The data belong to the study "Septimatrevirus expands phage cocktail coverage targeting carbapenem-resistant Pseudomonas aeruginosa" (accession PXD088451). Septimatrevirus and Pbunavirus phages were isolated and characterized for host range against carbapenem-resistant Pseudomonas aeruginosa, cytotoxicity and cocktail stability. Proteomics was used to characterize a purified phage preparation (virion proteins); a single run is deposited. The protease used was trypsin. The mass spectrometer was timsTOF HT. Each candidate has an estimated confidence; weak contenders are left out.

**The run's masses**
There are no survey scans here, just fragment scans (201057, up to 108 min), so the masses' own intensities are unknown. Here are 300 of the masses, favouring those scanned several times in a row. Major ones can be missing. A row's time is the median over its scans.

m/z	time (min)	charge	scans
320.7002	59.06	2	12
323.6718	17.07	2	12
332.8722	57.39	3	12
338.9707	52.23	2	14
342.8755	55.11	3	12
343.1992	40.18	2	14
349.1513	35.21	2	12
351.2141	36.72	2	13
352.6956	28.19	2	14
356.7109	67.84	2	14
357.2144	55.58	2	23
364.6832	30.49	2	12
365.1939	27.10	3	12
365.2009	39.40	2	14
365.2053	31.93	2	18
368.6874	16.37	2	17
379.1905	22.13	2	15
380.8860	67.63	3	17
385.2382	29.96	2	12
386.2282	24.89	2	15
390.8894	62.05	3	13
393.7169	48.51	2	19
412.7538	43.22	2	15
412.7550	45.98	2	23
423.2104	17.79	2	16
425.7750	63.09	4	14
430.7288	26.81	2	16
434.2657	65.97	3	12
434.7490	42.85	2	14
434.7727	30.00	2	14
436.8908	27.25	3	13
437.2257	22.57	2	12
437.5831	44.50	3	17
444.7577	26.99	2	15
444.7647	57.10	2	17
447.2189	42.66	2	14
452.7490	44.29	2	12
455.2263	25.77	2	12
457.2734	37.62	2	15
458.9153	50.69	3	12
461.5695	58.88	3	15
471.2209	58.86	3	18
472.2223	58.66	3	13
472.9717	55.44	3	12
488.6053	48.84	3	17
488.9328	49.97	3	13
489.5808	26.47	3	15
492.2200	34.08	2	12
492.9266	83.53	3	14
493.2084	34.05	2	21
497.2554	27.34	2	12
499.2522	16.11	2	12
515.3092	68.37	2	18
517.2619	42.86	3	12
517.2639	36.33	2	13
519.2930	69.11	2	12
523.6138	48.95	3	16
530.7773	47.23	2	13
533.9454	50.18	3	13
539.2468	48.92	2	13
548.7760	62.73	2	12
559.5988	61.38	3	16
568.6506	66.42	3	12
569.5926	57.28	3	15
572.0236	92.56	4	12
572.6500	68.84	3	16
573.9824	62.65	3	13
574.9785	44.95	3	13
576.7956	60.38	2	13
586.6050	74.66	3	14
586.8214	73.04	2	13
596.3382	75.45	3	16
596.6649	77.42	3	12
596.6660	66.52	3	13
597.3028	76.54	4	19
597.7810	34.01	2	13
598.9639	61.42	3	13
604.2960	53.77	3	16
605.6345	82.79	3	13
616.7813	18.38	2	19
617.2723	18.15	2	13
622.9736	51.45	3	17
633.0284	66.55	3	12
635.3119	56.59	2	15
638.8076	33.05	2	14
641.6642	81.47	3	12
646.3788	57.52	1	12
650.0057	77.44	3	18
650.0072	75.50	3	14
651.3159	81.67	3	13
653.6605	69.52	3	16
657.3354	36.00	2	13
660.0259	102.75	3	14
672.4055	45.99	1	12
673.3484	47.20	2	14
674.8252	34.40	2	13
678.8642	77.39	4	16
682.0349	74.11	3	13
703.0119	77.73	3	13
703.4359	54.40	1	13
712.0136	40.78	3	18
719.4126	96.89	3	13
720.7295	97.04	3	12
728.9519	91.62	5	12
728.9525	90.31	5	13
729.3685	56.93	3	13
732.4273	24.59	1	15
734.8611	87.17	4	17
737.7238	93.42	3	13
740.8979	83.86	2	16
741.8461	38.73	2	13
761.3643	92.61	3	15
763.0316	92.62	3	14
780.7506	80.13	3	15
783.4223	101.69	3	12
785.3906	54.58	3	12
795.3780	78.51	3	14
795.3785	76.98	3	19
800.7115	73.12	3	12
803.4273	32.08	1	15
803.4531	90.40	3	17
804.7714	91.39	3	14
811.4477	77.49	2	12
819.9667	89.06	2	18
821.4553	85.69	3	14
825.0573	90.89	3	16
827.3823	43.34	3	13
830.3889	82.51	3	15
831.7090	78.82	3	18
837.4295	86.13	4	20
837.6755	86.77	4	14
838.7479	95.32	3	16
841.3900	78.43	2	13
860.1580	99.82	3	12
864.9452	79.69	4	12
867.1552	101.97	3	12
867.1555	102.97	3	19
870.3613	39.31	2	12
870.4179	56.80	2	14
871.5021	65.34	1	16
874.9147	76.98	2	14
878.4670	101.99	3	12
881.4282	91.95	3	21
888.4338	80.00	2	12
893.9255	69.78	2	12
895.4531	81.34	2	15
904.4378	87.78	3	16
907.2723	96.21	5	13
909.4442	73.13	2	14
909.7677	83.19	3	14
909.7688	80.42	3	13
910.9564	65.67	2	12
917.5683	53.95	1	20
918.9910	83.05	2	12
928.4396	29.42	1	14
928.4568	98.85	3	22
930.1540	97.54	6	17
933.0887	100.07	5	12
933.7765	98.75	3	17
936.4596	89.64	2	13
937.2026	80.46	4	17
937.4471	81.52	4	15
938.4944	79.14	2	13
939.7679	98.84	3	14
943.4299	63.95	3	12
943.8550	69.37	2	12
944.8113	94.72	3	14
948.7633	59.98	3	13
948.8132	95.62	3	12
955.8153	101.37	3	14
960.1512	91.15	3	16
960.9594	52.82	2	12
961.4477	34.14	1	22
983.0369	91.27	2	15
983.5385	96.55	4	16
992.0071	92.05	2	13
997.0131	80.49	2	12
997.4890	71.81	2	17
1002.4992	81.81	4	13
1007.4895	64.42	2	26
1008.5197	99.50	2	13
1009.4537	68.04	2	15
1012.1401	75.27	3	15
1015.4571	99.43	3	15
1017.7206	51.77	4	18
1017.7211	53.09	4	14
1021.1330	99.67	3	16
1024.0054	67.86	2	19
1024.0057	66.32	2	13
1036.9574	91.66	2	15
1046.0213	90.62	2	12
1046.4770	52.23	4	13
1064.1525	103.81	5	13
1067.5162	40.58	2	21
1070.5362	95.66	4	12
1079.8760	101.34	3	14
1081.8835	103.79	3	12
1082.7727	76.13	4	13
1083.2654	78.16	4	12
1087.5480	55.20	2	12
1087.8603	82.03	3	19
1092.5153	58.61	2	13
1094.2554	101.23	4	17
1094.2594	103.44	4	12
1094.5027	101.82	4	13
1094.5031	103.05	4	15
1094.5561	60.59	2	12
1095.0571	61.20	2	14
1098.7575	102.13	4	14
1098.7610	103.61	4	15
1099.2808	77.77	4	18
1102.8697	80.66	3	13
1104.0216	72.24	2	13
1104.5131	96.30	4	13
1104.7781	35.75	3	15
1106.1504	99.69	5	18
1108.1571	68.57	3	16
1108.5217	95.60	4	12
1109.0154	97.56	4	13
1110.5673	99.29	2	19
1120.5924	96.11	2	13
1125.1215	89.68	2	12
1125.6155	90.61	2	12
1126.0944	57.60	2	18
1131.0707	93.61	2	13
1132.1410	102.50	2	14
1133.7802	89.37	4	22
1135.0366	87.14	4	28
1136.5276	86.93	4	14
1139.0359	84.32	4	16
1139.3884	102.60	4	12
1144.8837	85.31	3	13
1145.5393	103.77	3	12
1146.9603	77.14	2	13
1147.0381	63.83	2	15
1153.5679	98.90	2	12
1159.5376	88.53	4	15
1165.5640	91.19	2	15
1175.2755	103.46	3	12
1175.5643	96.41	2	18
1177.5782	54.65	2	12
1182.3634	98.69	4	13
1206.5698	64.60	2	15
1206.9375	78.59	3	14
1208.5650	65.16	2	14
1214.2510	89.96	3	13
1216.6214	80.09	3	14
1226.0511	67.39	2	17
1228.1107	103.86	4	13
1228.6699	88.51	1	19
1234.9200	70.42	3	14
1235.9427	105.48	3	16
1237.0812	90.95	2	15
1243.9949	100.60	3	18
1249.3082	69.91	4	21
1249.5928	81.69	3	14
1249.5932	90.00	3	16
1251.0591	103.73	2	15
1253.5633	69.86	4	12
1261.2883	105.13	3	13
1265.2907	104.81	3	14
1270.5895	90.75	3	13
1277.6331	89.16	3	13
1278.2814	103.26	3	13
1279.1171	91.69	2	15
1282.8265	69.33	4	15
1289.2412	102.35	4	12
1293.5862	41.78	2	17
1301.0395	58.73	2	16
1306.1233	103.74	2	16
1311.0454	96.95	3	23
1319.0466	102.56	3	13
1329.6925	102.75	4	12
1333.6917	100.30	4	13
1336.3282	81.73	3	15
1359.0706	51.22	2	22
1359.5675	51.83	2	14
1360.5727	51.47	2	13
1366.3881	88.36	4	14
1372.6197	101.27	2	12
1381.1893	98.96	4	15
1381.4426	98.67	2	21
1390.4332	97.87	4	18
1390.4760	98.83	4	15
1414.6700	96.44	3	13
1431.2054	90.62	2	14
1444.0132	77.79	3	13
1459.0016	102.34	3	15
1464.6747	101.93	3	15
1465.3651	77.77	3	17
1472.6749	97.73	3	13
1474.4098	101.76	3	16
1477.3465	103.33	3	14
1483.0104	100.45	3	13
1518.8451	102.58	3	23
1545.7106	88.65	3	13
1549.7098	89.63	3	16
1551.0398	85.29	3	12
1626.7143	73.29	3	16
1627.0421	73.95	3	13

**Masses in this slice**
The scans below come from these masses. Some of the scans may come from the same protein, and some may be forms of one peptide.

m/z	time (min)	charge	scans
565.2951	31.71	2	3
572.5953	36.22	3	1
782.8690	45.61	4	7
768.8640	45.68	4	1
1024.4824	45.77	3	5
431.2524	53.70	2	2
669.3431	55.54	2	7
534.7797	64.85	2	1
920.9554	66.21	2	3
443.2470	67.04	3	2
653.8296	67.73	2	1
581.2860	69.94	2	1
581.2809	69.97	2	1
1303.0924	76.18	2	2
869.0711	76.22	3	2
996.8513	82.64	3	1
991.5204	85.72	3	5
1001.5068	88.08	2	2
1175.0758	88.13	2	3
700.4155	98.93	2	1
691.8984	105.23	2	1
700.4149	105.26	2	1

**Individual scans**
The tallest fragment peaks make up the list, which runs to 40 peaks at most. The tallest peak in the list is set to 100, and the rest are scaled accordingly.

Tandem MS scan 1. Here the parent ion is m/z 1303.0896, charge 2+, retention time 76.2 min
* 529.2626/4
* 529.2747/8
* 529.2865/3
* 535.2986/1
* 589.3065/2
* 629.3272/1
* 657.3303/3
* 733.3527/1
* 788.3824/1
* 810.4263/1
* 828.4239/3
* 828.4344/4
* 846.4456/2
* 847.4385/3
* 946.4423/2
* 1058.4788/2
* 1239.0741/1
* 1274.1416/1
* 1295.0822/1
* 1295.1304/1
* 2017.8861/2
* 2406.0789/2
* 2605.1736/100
Call: SLSMAVGSLPDDDEEIASMGAPGAER [highly likely, 90%]
Peak labels: [(529.27, "y(5)"), (657.33, "y(7) +GA"), (788.38, "y(8) +M"), (946.44, "y(10) +AS"), (1058.48, "y(21)^2"), (589.31, "b(6)"), (733.35, "b(8) +GS"), (846.45, "b(9) +L"), (828.42, "b(9)-18"), (2605.17, "parent")]

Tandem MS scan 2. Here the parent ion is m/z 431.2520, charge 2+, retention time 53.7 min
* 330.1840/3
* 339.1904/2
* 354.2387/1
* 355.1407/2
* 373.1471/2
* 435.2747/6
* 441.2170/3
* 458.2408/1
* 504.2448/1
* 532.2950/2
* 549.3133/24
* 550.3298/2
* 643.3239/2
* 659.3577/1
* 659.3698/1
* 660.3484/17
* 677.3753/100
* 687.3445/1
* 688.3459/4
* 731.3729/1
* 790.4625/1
Call: AIQNFLR [almost certain, 99%]
Peak labels: [(435.27, "y(3) +FLR"), (549.31, "y(4) +N"), (677.38, "y(5) +Q"), (339.19, "y(5)^2"), (790.46, "y(6) +I"), (532.30, "y(4)-17"), (660.35, "y(5)-17")]

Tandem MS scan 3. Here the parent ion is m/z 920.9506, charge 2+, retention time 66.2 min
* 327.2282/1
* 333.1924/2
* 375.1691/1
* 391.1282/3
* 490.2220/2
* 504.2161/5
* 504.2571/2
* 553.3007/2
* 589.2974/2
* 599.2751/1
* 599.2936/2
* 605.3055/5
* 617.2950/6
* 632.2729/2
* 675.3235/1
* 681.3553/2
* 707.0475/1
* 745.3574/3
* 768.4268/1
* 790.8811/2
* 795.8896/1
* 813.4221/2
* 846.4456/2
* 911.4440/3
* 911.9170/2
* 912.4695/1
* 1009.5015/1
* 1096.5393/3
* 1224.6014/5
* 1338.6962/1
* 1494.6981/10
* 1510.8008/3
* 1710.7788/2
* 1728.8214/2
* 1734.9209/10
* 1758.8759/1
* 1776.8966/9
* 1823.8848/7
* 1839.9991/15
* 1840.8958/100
Call: IM[Oxidation]GGELGASYQLTGNWK [almost certain, 99%]
Peak labels: [(333.19, "y(2) +WK"), (504.26, "y(4) +GN"), (605.31, "y(5) +T"), (846.45, "y(7) +QL"), (1009.50, "y(8) +Y"), (1096.54, "y(9) +S"), (1224.60, "y(11) +GA"), (790.88, "y(15)^2"), (375.17, "b(4)"), (504.22, "b(5) +E"), (617.30, "b(6) +L"), (745.36, "b(8) +GA"), (1710.78, "y(16)-17"), (553.30, "b(6)-64"), (599.29, "b(6)-18"), (681.36, "b(8)-64"), (589.30, "a(6)"), (1840.90, "parent")]

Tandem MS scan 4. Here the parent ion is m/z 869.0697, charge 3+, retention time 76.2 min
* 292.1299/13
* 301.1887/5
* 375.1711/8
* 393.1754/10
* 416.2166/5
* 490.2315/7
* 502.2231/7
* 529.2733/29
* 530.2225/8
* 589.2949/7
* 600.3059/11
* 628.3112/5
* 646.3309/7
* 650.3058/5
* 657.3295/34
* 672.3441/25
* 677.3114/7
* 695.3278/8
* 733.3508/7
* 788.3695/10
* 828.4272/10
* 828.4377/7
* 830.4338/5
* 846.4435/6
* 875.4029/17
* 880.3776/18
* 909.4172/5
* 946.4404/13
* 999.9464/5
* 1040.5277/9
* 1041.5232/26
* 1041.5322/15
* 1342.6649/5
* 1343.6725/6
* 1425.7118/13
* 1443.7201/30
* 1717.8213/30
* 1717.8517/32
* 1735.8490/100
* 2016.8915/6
Same neutral mass as scan 1, at another charge and at about the same time. Shared peaks include that scan's b(6), b(8), b(9), y(5), y(7), y(8) and y(10).
Call: SLSMAVGSLPDDDEEIASMGAPGAER [highly likely, 90%]
Peak labels: [(529.27, "y(5)"), (600.31, "y(6) +A"), (657.33, "y(7) +G"), (788.37, "y(8) +M"), (875.40, "y(9) +S"), (946.44, "y(10) +A"), (880.38, "y(17)^2"), (2016.89, "y(20) +GSL"), (490.23, "b(5)"), (589.29, "b(6) +V"), (646.33, "b(7) +G"), (733.35, "b(8) +S"), (846.44, "b(9) +L"), (1041.52, "y(11)-18"), (650.31, "y(13)-18^2"), (999.95, "y(20)-18^2"), (628.31, "b(7)-18"), (828.43, "b(9)-18"), (1040.53, "b(11)-18")]

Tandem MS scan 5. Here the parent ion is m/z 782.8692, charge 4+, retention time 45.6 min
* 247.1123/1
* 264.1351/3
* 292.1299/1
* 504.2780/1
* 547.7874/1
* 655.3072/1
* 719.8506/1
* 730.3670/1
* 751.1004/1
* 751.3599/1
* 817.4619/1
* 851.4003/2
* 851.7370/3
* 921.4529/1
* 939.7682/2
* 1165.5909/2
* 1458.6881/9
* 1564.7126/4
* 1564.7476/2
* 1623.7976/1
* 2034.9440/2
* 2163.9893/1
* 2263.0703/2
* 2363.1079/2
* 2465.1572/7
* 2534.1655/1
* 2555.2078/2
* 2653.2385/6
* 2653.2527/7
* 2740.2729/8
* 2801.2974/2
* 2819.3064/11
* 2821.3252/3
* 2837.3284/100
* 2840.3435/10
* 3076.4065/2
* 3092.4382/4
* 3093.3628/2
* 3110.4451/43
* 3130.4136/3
Call: QYPSTSTTVEGHTDSVGTDAYNQK[Carbamidomethyl]LSER [about even, 40%]
Peak labels: [(504.28, "y(4)"), (817.46, "y(6) +QK[Carbamidomethyl]"), (547.79, "y(8)^2 +YN"), (1165.59, "y(9) +A"), (719.85, "y(12)^2 +GTD"), (2034.94, "y(18)"), (2163.99, "y(19) +E"), (2263.07, "y(20) +V"), (2465.16, "y(22) +TT"), (851.40, "y(23)^3 +S"), (2653.24, "y(24) +T"), (2740.27, "y(25) +S"), (2837.33, "y(26) +P"), (292.13, "b(2) +QY"), (2534.17, "y(23)-18"), (2819.31, "y(26)-18"), (264.14, "a(2)"), (851.74, "y(23)^3 isotope")]

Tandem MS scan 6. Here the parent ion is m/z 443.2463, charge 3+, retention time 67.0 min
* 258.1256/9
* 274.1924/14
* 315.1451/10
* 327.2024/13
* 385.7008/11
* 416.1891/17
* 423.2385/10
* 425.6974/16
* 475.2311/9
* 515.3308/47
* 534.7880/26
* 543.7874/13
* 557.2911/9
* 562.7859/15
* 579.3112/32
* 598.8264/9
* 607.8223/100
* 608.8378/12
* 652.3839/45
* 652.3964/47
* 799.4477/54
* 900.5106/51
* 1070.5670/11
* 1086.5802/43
Call: LGAWTFHQLVR [almost certain, 99%]
Peak labels: [(274.19, "y(2) +VR"), (515.33, "y(4) +QL"), (652.38, "y(5) +H"), (799.45, "y(6) +F"), (900.51, "y(7) +T"), (1086.58, "y(8) +W"), (543.79, "y(8)^2"), (579.31, "y(9)^2 +A"), (607.82, "y(10)^2 +G"), (534.79, "y(8)-18^2"), (598.83, "y(10)-18^2"), (315.15, "int. GAW"), (416.19, "int. GAWT")]

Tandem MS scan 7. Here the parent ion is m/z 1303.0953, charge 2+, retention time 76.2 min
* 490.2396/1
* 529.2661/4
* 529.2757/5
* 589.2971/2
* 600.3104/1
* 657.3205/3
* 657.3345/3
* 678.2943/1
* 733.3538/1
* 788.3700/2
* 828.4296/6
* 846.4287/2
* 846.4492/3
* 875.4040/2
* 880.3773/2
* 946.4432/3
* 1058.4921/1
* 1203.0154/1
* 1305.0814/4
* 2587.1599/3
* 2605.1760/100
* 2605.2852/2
Same neutral mass as scan 4, at another charge and at about the same time. Recurring here: scan 4's b(9), y(5), y(6), y(7), y(8), y(9), y(10) and y(17)^2.
Call: SLSMAVGSLPDDDEEIASMGAPGAER [highly likely, 90%]
Peak labels: [(529.28, "y(5)"), (600.31, "y(6) +A"), (657.33, "y(7) +G"), (788.37, "y(8) +M"), (875.40, "y(9) +S"), (946.44, "y(10) +A"), (880.38, "y(17)^2"), (1058.49, "y(21)^2"), (1203.02, "y(24)^2 +SMA"), (490.24, "b(5)"), (589.30, "b(6) +V"), (733.35, "b(8) +GS"), (846.45, "b(9) +L"), (828.43, "b(9)-18"), (2605.18, "parent")]

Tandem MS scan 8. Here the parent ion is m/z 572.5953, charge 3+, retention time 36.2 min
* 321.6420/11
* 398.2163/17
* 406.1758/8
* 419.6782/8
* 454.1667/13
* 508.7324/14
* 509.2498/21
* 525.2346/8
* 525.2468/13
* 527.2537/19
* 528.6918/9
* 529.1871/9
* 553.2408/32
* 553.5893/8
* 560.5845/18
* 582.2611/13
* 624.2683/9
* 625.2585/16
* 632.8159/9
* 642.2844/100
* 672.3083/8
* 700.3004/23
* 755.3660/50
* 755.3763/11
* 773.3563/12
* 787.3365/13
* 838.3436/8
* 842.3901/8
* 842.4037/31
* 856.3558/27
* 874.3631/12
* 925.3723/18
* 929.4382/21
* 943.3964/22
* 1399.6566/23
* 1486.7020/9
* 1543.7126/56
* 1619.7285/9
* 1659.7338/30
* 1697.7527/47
Call: GDGSHVFSSSLDEHNK [almost certain, 99%]
Peak labels: [(398.22, "y(3) +HNK"), (527.25, "y(4) +E"), (642.28, "y(5) +D"), (321.64, "y(5)^2"), (755.37, "y(6) +L"), (842.40, "y(7) +S"), (929.44, "y(8) +S"), (508.73, "y(9)^2 +S"), (582.26, "y(10)^2 +F"), (1399.66, "y(12) +HV"), (1486.70, "y(13) +S"), (1543.71, "y(14) +G"), (454.17, "b(5)"), (553.24, "b(6) +V"), (700.30, "b(7) +F"), (787.34, "b(8) +S"), (874.36, "b(9) +S"), (509.25, "y(4)-18"), (624.27, "y(5)-18"), (625.26, "y(5)-17"), (856.36, "b(9)-18"), (943.40, "b(10)-18"), (672.31, "a(7)")]

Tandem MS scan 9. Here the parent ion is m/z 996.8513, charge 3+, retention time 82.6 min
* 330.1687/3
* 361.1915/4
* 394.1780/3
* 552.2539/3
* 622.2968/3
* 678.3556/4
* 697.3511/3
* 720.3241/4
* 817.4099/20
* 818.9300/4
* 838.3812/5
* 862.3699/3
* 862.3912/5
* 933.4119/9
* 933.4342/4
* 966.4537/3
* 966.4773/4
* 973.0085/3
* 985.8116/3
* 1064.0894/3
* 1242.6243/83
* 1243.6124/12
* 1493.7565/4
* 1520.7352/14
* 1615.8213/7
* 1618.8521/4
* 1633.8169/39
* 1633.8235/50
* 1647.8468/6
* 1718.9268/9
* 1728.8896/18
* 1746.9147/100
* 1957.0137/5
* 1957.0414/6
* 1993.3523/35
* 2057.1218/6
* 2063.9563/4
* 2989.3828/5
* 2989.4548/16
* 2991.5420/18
Call: FVNTM[Oxidation]TQKPTVEQLIPLVADDDQELK [highly likely, 90%]
Peak labels: [(862.37, "y(7)"), (933.41, "y(8) +A"), (1242.62, "y(11) +PLV"), (678.36, "y(12)^2 +I"), (361.19, "b(3) +FVN"), (838.38, "b(7)"), (966.48, "b(8) +K"), (1520.74, "b(13)"), (1633.82, "b(14) +L"), (817.41, "b(14)^2"), (1746.91, "b(15) +I"), (1957.04, "b(17) +PL"), (1064.09, "b(19)^2 +VA"), (1615.82, "b(14)-18"), (1728.89, "b(15)-18")]

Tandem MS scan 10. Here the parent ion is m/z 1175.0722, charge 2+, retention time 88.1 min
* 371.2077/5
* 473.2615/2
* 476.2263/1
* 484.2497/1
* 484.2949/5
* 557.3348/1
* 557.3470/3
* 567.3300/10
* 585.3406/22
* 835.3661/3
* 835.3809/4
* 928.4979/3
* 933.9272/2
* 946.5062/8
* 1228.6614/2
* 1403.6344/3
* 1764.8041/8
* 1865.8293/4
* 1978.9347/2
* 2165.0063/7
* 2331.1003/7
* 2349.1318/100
Call: LAWLTPTYPDENLPFDEAEK [highly likely, 90%]
Peak labels: [(835.38, "y(7)"), (1403.63, "y(12)"), (1764.80, "y(15) +PTY"), (1865.83, "y(16) +T"), (1978.93, "y(17) +L"), (2165.01, "y(18) +W"), (371.21, "b(3) +LAW"), (484.29, "b(4) +L"), (585.34, "b(5) +T"), (946.51, "b(8) +PTY"), (567.33, "b(5)-18"), (928.50, "b(8)-18"), (557.35, "a(5)"), (2349.13, "parent")]

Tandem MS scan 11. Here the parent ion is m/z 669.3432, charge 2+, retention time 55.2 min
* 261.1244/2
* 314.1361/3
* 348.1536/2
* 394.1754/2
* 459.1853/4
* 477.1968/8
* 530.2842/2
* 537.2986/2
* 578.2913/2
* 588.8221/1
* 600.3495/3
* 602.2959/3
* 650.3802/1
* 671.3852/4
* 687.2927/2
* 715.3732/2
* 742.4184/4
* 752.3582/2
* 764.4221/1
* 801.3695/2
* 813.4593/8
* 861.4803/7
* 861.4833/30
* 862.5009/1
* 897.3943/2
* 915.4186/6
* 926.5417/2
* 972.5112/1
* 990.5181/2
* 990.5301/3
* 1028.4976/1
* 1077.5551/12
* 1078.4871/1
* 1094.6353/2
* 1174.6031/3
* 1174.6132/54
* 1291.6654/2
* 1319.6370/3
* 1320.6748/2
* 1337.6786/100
Call: YPSEPNINYIK [almost certain, 99%]
Peak labels: [(537.30, "y(4)"), (650.38, "y(5) +I"), (764.42, "y(6) +N"), (861.48, "y(7) +P"), (990.53, "y(8) +E"), (1077.56, "y(9) +S"), (1174.61, "y(10) +P"), (261.12, "b(2) +YP"), (348.15, "b(3) +S"), (477.20, "b(4) +E"), (801.37, "b(7) +PNI"), (915.42, "b(8) +N"), (1078.49, "b(9) +Y"), (972.51, "y(8)-18"), (530.28, "y(9)-18^2"), (459.19, "b(4)-18"), (897.39, "b(8)-18"), (1337.68, "parent"), (314.14, "int. PSE"), (602.30, "int. PNINY"), (715.37, "int. PNINYI")]
Further peaks fit a co-eluting peptide: EGGPALAAAGLTPGR, charge 2, m/z 669.36; its peaks: y(6) 600.35, y(7) 671.39, y(8) 742.42, y(9) 813.46, y(10) 926.54, y(12) 1094.64

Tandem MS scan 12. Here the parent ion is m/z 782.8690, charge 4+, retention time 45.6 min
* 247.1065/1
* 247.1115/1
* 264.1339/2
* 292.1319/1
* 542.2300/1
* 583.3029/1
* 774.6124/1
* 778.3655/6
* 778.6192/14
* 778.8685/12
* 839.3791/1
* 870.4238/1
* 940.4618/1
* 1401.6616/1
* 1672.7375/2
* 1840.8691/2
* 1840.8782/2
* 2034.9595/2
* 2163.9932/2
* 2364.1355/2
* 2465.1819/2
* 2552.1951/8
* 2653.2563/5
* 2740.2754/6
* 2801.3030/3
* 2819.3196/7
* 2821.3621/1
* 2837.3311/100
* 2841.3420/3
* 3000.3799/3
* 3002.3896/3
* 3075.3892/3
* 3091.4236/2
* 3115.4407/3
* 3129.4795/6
Call: QYPSTSTTVEGHTDSVGTDAYNQK[Carbamidomethyl]LSER [less likely, 30%]
Peak labels: [(583.30, "y(9)^2"), (870.42, "y(15)^2"), (1840.87, "y(16) +T"), (2034.96, "y(18) +GH"), (2163.99, "y(19) +E"), (2364.14, "y(21) +TV"), (2465.18, "y(22) +T"), (2552.20, "y(23) +S"), (2653.26, "y(24) +T"), (2740.28, "y(25) +S"), (2837.33, "y(26) +P"), (3000.38, "y(27) +Y"), (292.13, "b(2) +QY"), (2819.32, "y(26)-18"), (1672.74, "b(16)-18"), (264.13, "a(2)"), (778.37, "parent-18^4"), (778.62, "parent-17^4"), (778.87, "parent-17^4 isotope")]

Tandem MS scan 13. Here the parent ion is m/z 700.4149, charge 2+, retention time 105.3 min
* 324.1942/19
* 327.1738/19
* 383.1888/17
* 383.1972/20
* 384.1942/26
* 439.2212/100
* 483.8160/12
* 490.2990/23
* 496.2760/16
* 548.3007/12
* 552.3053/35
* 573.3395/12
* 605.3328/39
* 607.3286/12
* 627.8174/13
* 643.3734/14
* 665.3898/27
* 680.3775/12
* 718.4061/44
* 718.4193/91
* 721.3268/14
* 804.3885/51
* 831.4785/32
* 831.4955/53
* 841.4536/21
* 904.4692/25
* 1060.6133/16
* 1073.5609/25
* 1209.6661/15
Call: QVLDLLLDTITR [highly likely, 90%]
Peak labels: [(490.30, "y(4)"), (605.33, "y(5) +D"), (718.41, "y(6) +L"), (831.50, "y(7) +L"), (324.19, "b(3)-17"), (439.22, "b(4)-17"), (552.31, "b(5)-17"), (665.39, "b(6)-17")]

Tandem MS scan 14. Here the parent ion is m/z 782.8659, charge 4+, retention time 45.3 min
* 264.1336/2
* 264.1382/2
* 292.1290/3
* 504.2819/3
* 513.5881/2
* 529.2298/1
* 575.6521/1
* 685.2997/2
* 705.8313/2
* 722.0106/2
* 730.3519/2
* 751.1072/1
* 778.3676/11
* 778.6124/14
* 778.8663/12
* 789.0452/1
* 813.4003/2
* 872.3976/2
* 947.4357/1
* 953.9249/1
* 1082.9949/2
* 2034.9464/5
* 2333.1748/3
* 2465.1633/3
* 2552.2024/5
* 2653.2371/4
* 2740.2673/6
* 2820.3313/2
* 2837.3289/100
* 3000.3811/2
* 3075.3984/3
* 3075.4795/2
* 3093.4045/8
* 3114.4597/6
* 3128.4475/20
Call: QYPSTSTTVEGHTDSVGTDAYNQK[Carbamidomethyl]LSER [less likely, 20%]; or QYPSTSTTVEGH[Carbamidomethyl]TDSVGTDAYNQKLSER [less likely, 10%]
Peak labels (top candidate): [(504.28, "y(4)"), (2034.95, "y(18)"), (722.01, "y(19)^3 +E"), (2465.16, "y(22) +TTV"), (2552.20, "y(23) +S"), (2653.24, "y(24) +T"), (2740.27, "y(25) +S"), (2837.33, "y(26) +P"), (3000.38, "y(27) +Y"), (292.13, "b(2) +QY"), (2820.33, "y(26)-17"), (947.44, "b(9)-18"), (264.13, "a(2)"), (778.37, "parent-18^4"), (778.61, "parent-17^4"), (3128.45, "parent"), (778.87, "parent-17^4 isotope")]

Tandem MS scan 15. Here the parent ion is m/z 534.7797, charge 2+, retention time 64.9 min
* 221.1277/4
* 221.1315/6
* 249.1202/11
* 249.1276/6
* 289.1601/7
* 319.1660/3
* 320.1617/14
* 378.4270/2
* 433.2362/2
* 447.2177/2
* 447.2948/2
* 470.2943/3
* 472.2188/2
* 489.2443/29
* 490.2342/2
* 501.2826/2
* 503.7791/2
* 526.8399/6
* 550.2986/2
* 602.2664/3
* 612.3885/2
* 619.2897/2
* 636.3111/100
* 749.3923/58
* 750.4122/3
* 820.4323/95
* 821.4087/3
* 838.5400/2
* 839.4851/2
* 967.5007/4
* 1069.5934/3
Call: TFALFAENR [almost certain, 99%]
Peak labels: [(289.16, "y(2) +NR"), (489.24, "y(4) +AE"), (636.31, "y(5) +F"), (749.39, "y(6) +L"), (820.43, "y(7) +A"), (967.50, "y(8) +F"), (249.12, "b(2) +TF"), (320.16, "b(3) +A"), (433.24, "b(4) +L"), (472.22, "y(4)-17"), (619.29, "y(5)-17"), (221.13, "a(2)")]

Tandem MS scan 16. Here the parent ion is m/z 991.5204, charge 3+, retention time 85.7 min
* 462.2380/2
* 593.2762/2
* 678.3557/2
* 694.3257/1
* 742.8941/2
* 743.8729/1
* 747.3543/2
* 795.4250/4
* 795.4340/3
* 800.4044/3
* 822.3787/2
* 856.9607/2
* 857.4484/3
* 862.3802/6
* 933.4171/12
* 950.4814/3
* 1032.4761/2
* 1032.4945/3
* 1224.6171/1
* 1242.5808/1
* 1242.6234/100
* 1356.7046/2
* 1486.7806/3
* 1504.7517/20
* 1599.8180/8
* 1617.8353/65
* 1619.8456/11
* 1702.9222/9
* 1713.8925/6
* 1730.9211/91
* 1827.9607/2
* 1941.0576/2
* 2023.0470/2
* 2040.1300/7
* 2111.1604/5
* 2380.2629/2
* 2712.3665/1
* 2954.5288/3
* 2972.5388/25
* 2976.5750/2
Against scan 9, this peptide measures about 15.99 Da lighter. Shared peaks include scan 9's y(7), y(8), y(11) and y(12)^2. Shifted by that mass: that scan's b(7) to 822.38, b(8) to 950.48, b(13) to 1504.75, b(14) to 1617.84, b(15) to 1730.92.
Call: FVNTMTQKPTVEQLIPLVADDDQELK [almost certain, 99%]
Peak labels: [(747.35, "y(6)"), (862.38, "y(7) +D"), (933.42, "y(8) +A"), (1032.48, "y(9) +V"), (1242.62, "y(11) +PL"), (678.36, "y(12)^2 +I"), (2023.05, "y(18)"), (2380.26, "y(21) +TQK"), (462.24, "b(4)"), (593.28, "b(5) +M"), (694.33, "b(6) +T"), (822.38, "b(7) +Q"), (950.48, "b(8) +K"), (1504.75, "b(13)"), (1617.84, "b(14) +L"), (1730.92, "b(15) +I"), (1827.96, "b(16) +P"), (1941.06, "b(17) +L"), (2040.13, "b(18) +V"), (2111.16, "b(19) +A"), (1224.62, "y(11)-18"), (743.87, "b(13)-18^2"), (1599.82, "b(14)-18"), (800.40, "b(14)-18^2"), (1713.89, "b(15)-17"), (856.96, "b(15)-18^2"), (857.45, "b(15)-17^2"), (1702.92, "a(15)"), (2972.54, "parent")]

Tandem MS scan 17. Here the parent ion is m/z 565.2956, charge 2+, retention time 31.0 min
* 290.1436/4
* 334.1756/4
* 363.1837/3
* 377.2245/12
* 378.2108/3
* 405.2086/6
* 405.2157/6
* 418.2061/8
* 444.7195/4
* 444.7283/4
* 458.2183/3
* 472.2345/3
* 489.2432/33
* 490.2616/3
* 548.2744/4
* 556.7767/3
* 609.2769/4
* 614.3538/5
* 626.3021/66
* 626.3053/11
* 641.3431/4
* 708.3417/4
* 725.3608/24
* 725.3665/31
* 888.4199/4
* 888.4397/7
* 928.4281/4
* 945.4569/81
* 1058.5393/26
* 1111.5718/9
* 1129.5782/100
Call: ALGYVHAQDR [almost certain, 99%]
Peak labels: [(290.14, "y(2) +DR"), (418.21, "y(3) +Q"), (489.24, "y(4) +A"), (626.30, "y(5) +H"), (725.37, "y(6) +V"), (363.18, "y(6)^2"), (888.44, "y(7) +Y"), (444.72, "y(7)^2"), (945.46, "y(8) +G"), (1058.54, "y(9) +L"), (405.22, "b(4)"), (641.34, "b(6) +VH"), (609.28, "y(5)-17"), (708.34, "y(6)-17"), (928.43, "y(8)-17"), (556.78, "parent-17^2"), (1129.58, "parent"), (334.18, "int. LGY")]

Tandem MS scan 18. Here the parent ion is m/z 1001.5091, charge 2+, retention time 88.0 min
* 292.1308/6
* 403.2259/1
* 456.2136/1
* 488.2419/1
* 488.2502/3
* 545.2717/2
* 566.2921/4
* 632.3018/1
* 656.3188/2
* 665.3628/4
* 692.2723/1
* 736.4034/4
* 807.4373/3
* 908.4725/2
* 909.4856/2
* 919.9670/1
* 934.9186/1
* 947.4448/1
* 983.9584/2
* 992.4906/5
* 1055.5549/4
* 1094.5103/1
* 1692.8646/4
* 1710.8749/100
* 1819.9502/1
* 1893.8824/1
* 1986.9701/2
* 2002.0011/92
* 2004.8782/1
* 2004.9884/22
Call: YQPVGSDSLFTAAVYDLR [almost certain, 99%]
Peak labels: [(403.23, "y(3) +DLR"), (566.29, "y(4) +Y"), (665.36, "y(5) +V"), (736.40, "y(6) +A"), (807.44, "y(7) +A"), (908.47, "y(8) +T"), (1055.55, "y(9) +F"), (1710.87, "y(16)"), (919.97, "y(17)^2 +Q"), (292.13, "b(2) +YQ"), (488.25, "b(4) +PV"), (545.27, "b(5) +G"), (632.30, "b(6) +S"), (947.44, "b(9) +DSL"), (1094.51, "b(10) +F"), (1692.86, "y(16)-18"), (992.49, "parent-18^2"), (2002.00, "parent")]

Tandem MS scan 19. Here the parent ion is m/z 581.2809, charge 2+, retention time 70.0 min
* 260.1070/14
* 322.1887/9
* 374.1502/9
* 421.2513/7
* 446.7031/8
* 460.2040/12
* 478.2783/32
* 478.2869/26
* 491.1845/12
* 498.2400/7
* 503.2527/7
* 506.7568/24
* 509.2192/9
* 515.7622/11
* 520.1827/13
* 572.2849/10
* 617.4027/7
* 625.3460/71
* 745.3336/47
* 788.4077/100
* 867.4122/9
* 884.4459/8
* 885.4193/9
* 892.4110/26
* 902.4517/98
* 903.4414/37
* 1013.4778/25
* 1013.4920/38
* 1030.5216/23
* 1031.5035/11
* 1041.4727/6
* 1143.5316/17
Call: MQNYFGVFR [almost certain, 99%]
Peak labels: [(322.19, "y(2) +FR"), (421.25, "y(3) +V"), (478.28, "y(4) +G"), (625.35, "y(5) +F"), (788.41, "y(6) +Y"), (902.45, "y(7) +N"), (1030.52, "y(8) +Q"), (515.76, "y(8)^2"), (260.11, "b(2) +MQ"), (374.15, "b(3) +N"), (885.42, "y(7)-17"), (1013.48, "y(8)-17"), (520.18, "b(4)-17")]

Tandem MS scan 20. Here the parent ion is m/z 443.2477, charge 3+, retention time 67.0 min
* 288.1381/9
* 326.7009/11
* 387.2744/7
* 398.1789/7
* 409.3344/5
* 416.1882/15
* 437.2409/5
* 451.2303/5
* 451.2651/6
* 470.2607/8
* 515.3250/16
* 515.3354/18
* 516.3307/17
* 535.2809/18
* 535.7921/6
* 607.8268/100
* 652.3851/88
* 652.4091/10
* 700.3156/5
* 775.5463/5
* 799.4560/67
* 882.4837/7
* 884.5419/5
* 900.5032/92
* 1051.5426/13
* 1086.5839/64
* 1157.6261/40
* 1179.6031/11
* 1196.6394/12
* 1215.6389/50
Same precursor as scan 6 and at about the same time. Recurring here: scan 6's y(4), y(5), y(6), y(7), y(8) and y(10)^2.
Call: LGAWTFHQLVR [almost certain, 99%]
Peak labels: [(387.27, "y(3) +LVR"), (515.33, "y(4) +Q"), (652.39, "y(5) +H"), (326.70, "y(5)^2"), (799.46, "y(6) +F"), (900.50, "y(7) +T"), (1086.58, "y(8) +W"), (1157.63, "y(9) +A"), (607.83, "y(10)^2 +G"), (882.48, "y(7)-18"), (535.28, "y(8)-17^2"), (1196.64, "y(10)-18"), (437.24, "parent-18^3")]

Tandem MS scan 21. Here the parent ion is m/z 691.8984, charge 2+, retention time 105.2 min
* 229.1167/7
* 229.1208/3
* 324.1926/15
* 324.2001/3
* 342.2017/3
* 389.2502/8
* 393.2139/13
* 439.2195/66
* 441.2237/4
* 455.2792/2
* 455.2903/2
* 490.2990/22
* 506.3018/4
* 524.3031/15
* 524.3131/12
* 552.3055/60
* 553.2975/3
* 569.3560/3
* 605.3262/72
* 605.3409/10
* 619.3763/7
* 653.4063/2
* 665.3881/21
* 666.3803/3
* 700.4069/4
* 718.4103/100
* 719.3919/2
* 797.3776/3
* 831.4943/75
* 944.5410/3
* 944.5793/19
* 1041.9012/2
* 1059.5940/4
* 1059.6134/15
Compared with scan 13, the neutral mass is about 17.03 Da lighter. Shared peaks include that scan's y(4), y(5), y(6) and y(7).
Call: [Gln->pyro-Glu]-QVLDLLLDTITR [almost certain, 99%]
Peak labels: [(389.25, "y(3) +ITR"), (490.30, "y(4) +T"), (605.33, "y(5) +D"), (718.41, "y(6) +L"), (831.49, "y(7) +L"), (944.58, "y(8) +L"), (1059.61, "y(9) +D"), (324.19, "b(3) +[Gln->pyro-Glu]-QVL"), (439.22, "b(4) +D"), (552.31, "b(5) +L"), (665.39, "b(6) +L"), (700.41, "y(6)-18"), (229.12, "int. LD"), (342.20, "int. LDL"), (455.29, "int. LDLL")]

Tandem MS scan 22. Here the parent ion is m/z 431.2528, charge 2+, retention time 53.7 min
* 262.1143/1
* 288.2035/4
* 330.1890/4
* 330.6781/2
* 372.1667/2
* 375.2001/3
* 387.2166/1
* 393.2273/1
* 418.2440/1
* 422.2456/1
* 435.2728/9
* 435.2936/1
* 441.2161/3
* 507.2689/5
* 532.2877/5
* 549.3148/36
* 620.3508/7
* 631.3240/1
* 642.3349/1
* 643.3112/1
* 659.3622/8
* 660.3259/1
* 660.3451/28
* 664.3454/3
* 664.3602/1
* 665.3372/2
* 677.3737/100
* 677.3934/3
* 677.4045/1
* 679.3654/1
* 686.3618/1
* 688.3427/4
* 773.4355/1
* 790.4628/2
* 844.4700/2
Same precursor as scan 2 and at about the same time. Recurring here: that scan's y(3), y(4), y(5) and y(6).
Call: AIQNFLR [almost certain, 99%]
Peak labels: [(288.20, "y(2) +LR"), (435.27, "y(3) +F"), (549.31, "y(4) +N"), (677.37, "y(5) +Q"), (790.46, "y(6) +I"), (418.24, "y(3)-17"), (532.29, "y(4)-17"), (660.35, "y(5)-17"), (330.68, "y(5)-17^2"), (773.44, "y(6)-17"), (387.22, "y(6)-17^2"), (422.25, "parent-18^2"), (375.20, "int. NFL")]

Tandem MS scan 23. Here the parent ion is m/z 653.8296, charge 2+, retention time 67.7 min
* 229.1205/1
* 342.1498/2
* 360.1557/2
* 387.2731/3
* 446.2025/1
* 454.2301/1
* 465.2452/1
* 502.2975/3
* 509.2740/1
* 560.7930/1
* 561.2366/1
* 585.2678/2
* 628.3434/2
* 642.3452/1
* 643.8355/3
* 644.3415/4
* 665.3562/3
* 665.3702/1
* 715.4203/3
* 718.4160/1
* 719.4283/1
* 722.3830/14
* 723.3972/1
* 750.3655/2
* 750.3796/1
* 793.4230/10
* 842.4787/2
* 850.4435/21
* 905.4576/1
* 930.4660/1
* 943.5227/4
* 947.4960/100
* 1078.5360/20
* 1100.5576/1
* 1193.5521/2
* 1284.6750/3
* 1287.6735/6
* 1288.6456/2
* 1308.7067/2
Call: LDMPGAGYDVLR [almost certain, 99%]
Peak labels: [(387.27, "y(3) +VLR"), (502.30, "y(4) +D"), (665.36, "y(5) +Y"), (722.38, "y(6) +G"), (793.42, "y(7) +A"), (850.44, "y(8) +G"), (947.50, "y(9) +P"), (1078.54, "y(10) +M"), (1193.55, "y(11) +D"), (229.12, "b(2) +LD"), (360.16, "b(3) +M"), (585.27, "b(6) +PGA"), (930.47, "y(9)-17"), (465.25, "y(9)-18^2"), (342.15, "b(3)-18"), (446.20, "int. PGAGY")]

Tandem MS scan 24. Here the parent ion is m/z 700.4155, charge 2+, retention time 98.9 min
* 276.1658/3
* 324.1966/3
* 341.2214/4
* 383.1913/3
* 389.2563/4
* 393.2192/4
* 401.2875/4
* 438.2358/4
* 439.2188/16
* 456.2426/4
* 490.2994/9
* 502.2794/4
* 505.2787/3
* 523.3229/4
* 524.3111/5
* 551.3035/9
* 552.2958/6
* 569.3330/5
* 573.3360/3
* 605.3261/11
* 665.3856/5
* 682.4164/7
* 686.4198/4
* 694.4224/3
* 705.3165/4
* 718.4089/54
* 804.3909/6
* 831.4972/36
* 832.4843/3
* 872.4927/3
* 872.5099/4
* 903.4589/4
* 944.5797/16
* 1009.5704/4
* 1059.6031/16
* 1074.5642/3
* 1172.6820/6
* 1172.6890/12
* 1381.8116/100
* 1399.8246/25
Same precursor as scan 13, but 6 min earlier. Recurring here: scan 13's y(4), y(5), y(6) and y(7).
Call: QVLDLLLDTITR [almost certain, 99%]
Peak labels: [(276.17, "y(2) +TR"), (389.26, "y(3) +I"), (490.30, "y(4) +T"), (605.33, "y(5) +D"), (718.41, "y(6) +L"), (831.50, "y(7) +L"), (944.58, "y(8) +L"), (1059.60, "y(9) +D"), (1172.69, "y(10) +L"), (341.22, "b(3) +QVL"), (456.24, "b(4) +D"), (569.33, "b(5) +L"), (682.42, "b(6) +L"), (324.20, "b(3)-17"), (438.24, "b(4)-18"), (439.22, "b(4)-17"), (552.30, "b(5)-17"), (665.39, "b(6)-17"), (1399.82, "parent")]

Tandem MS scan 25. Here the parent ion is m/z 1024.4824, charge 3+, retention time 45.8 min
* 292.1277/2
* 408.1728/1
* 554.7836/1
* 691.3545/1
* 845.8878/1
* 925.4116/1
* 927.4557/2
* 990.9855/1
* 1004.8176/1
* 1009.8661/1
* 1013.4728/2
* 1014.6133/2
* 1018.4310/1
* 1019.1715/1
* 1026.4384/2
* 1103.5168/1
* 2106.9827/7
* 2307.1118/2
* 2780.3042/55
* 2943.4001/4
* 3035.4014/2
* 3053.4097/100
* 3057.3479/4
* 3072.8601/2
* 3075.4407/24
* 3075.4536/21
Call: QYPSTSTTVEGHTDSVGTDAYNQKLSER [highly likely, 90%]
Peak labels: [(554.78, "y(9)^2"), (2106.98, "y(19)"), (1103.52, "y(20)^2 +V"), (2307.11, "y(21) +T"), (2780.30, "y(26)"), (2943.40, "y(27) +Y"), (292.13, "b(2) +QY"), (845.89, "b(16)^2")]

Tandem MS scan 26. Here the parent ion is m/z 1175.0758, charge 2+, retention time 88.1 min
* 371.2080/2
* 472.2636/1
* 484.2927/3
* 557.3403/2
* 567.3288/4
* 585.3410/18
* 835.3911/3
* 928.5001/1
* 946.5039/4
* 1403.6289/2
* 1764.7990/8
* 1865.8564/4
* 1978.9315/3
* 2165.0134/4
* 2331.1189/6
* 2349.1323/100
The same precursor as scan 10 and at about the same time. The peaks in common include scan 10's b(5), b(8), y(7), y(12), y(15), y(16), y(17) and y(18).
Call: LAWLTPTYPDENLPFDEAEK [highly likely, 90%]
Peak labels: [(835.39, "y(7)"), (1403.63, "y(12)"), (1764.80, "y(15) +PTY"), (1865.86, "y(16) +T"), (1978.93, "y(17) +L"), (2165.01, "y(18) +W"), (371.21, "b(3) +LAW"), (484.29, "b(4) +L"), (585.34, "b(5) +T"), (946.50, "b(8) +PTY"), (567.33, "b(5)-18"), (928.50, "b(8)-18"), (2349.13, "parent")]

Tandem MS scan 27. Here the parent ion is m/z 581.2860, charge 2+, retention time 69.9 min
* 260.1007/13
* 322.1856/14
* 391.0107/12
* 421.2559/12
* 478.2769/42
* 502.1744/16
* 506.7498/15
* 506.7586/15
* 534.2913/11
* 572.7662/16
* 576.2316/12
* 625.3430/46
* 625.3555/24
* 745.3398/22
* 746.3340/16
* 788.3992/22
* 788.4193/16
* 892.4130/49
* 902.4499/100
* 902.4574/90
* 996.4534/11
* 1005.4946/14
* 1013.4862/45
The same precursor as scan 19 and at about the same time. The peaks in common include scan 19's y(2), y(3), y(4), y(5), y(6) and y(7).
Call: MQNYFGVFR [highly likely, 90%]
Peak labels: [(322.19, "y(2) +FR"), (421.26, "y(3) +V"), (478.28, "y(4) +G"), (625.34, "y(5) +F"), (788.40, "y(6) +Y"), (902.45, "y(7) +N"), (1013.49, "y(8)-17"), (572.77, "parent-17^2")]

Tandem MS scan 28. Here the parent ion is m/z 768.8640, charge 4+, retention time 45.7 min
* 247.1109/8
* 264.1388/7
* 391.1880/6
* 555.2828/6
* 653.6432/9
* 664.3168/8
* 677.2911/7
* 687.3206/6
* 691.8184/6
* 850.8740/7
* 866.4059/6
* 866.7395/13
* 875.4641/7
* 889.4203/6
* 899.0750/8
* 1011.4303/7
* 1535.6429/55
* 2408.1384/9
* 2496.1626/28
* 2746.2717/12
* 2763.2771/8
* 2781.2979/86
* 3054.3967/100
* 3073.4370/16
Call: QYPSTSTTVEGHTDSVGTDAYN[Deamidated]QKLSER [about even, 45%]; or QYPSTSTTVEGHTDSVGTDAYNQ[Deamidated]KLSER [less likely, 10%]; or QYPSTSTTVEGHTDSVGTDAYNQKLSER picked at isotope +1 [less likely, 10%]
Peak labels (top candidate): [(391.19, "y(3) +SER"), (875.46, "y(7)"), (555.28, "y(9)^2 +AY"), (691.82, "y(12)^2 +GTD"), (2496.16, "y(23)"), (2781.30, "y(26) +PST"), (866.41, "b(8)"), (2763.28, "y(26)-18"), (264.14, "a(2)")]

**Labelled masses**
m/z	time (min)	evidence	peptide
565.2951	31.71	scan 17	ALGYVHAQDR
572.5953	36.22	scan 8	GDGSHVFSSSLDEHNK
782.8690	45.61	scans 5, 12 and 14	QYPSTSTTVEGHTDSVGTDAYNQK[Carbamidomethyl]LSER (only a guess)
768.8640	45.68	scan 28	QYPSTSTTVEGHTDSVGTDAYN[Deamidated]QKLSER (only a guess)
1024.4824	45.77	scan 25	QYPSTSTTVEGHTDSVGTDAYNQKLSER
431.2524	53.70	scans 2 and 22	AIQNFLR
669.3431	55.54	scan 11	YPSEPNINYIK
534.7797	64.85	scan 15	TFALFAENR
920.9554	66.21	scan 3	IM[Oxidation]GGELGASYQLTGNWK
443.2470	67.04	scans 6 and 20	LGAWTFHQLVR
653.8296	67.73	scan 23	LDMPGAGYDVLR
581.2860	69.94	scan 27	MQNYFGVFR
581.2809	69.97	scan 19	MQNYFGVFR
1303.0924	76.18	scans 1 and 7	SLSMAVGSLPDDDEEIASMGAPGAER
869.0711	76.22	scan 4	SLSMAVGSLPDDDEEIASMGAPGAER
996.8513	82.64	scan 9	FVNTM[Oxidation]TQKPTVEQLIPLVADDDQELK
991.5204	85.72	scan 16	FVNTMTQKPTVEQLIPLVADDDQELK
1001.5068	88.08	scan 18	YQPVGSDSLFTAAVYDLR
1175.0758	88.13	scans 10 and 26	LAWLTPTYPDENLPFDEAEK
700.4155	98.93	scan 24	QVLDLLLDTITR
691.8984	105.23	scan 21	[Gln->pyro-Glu]-QVLDLLLDTITR
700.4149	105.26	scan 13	QVLDLLLDTITR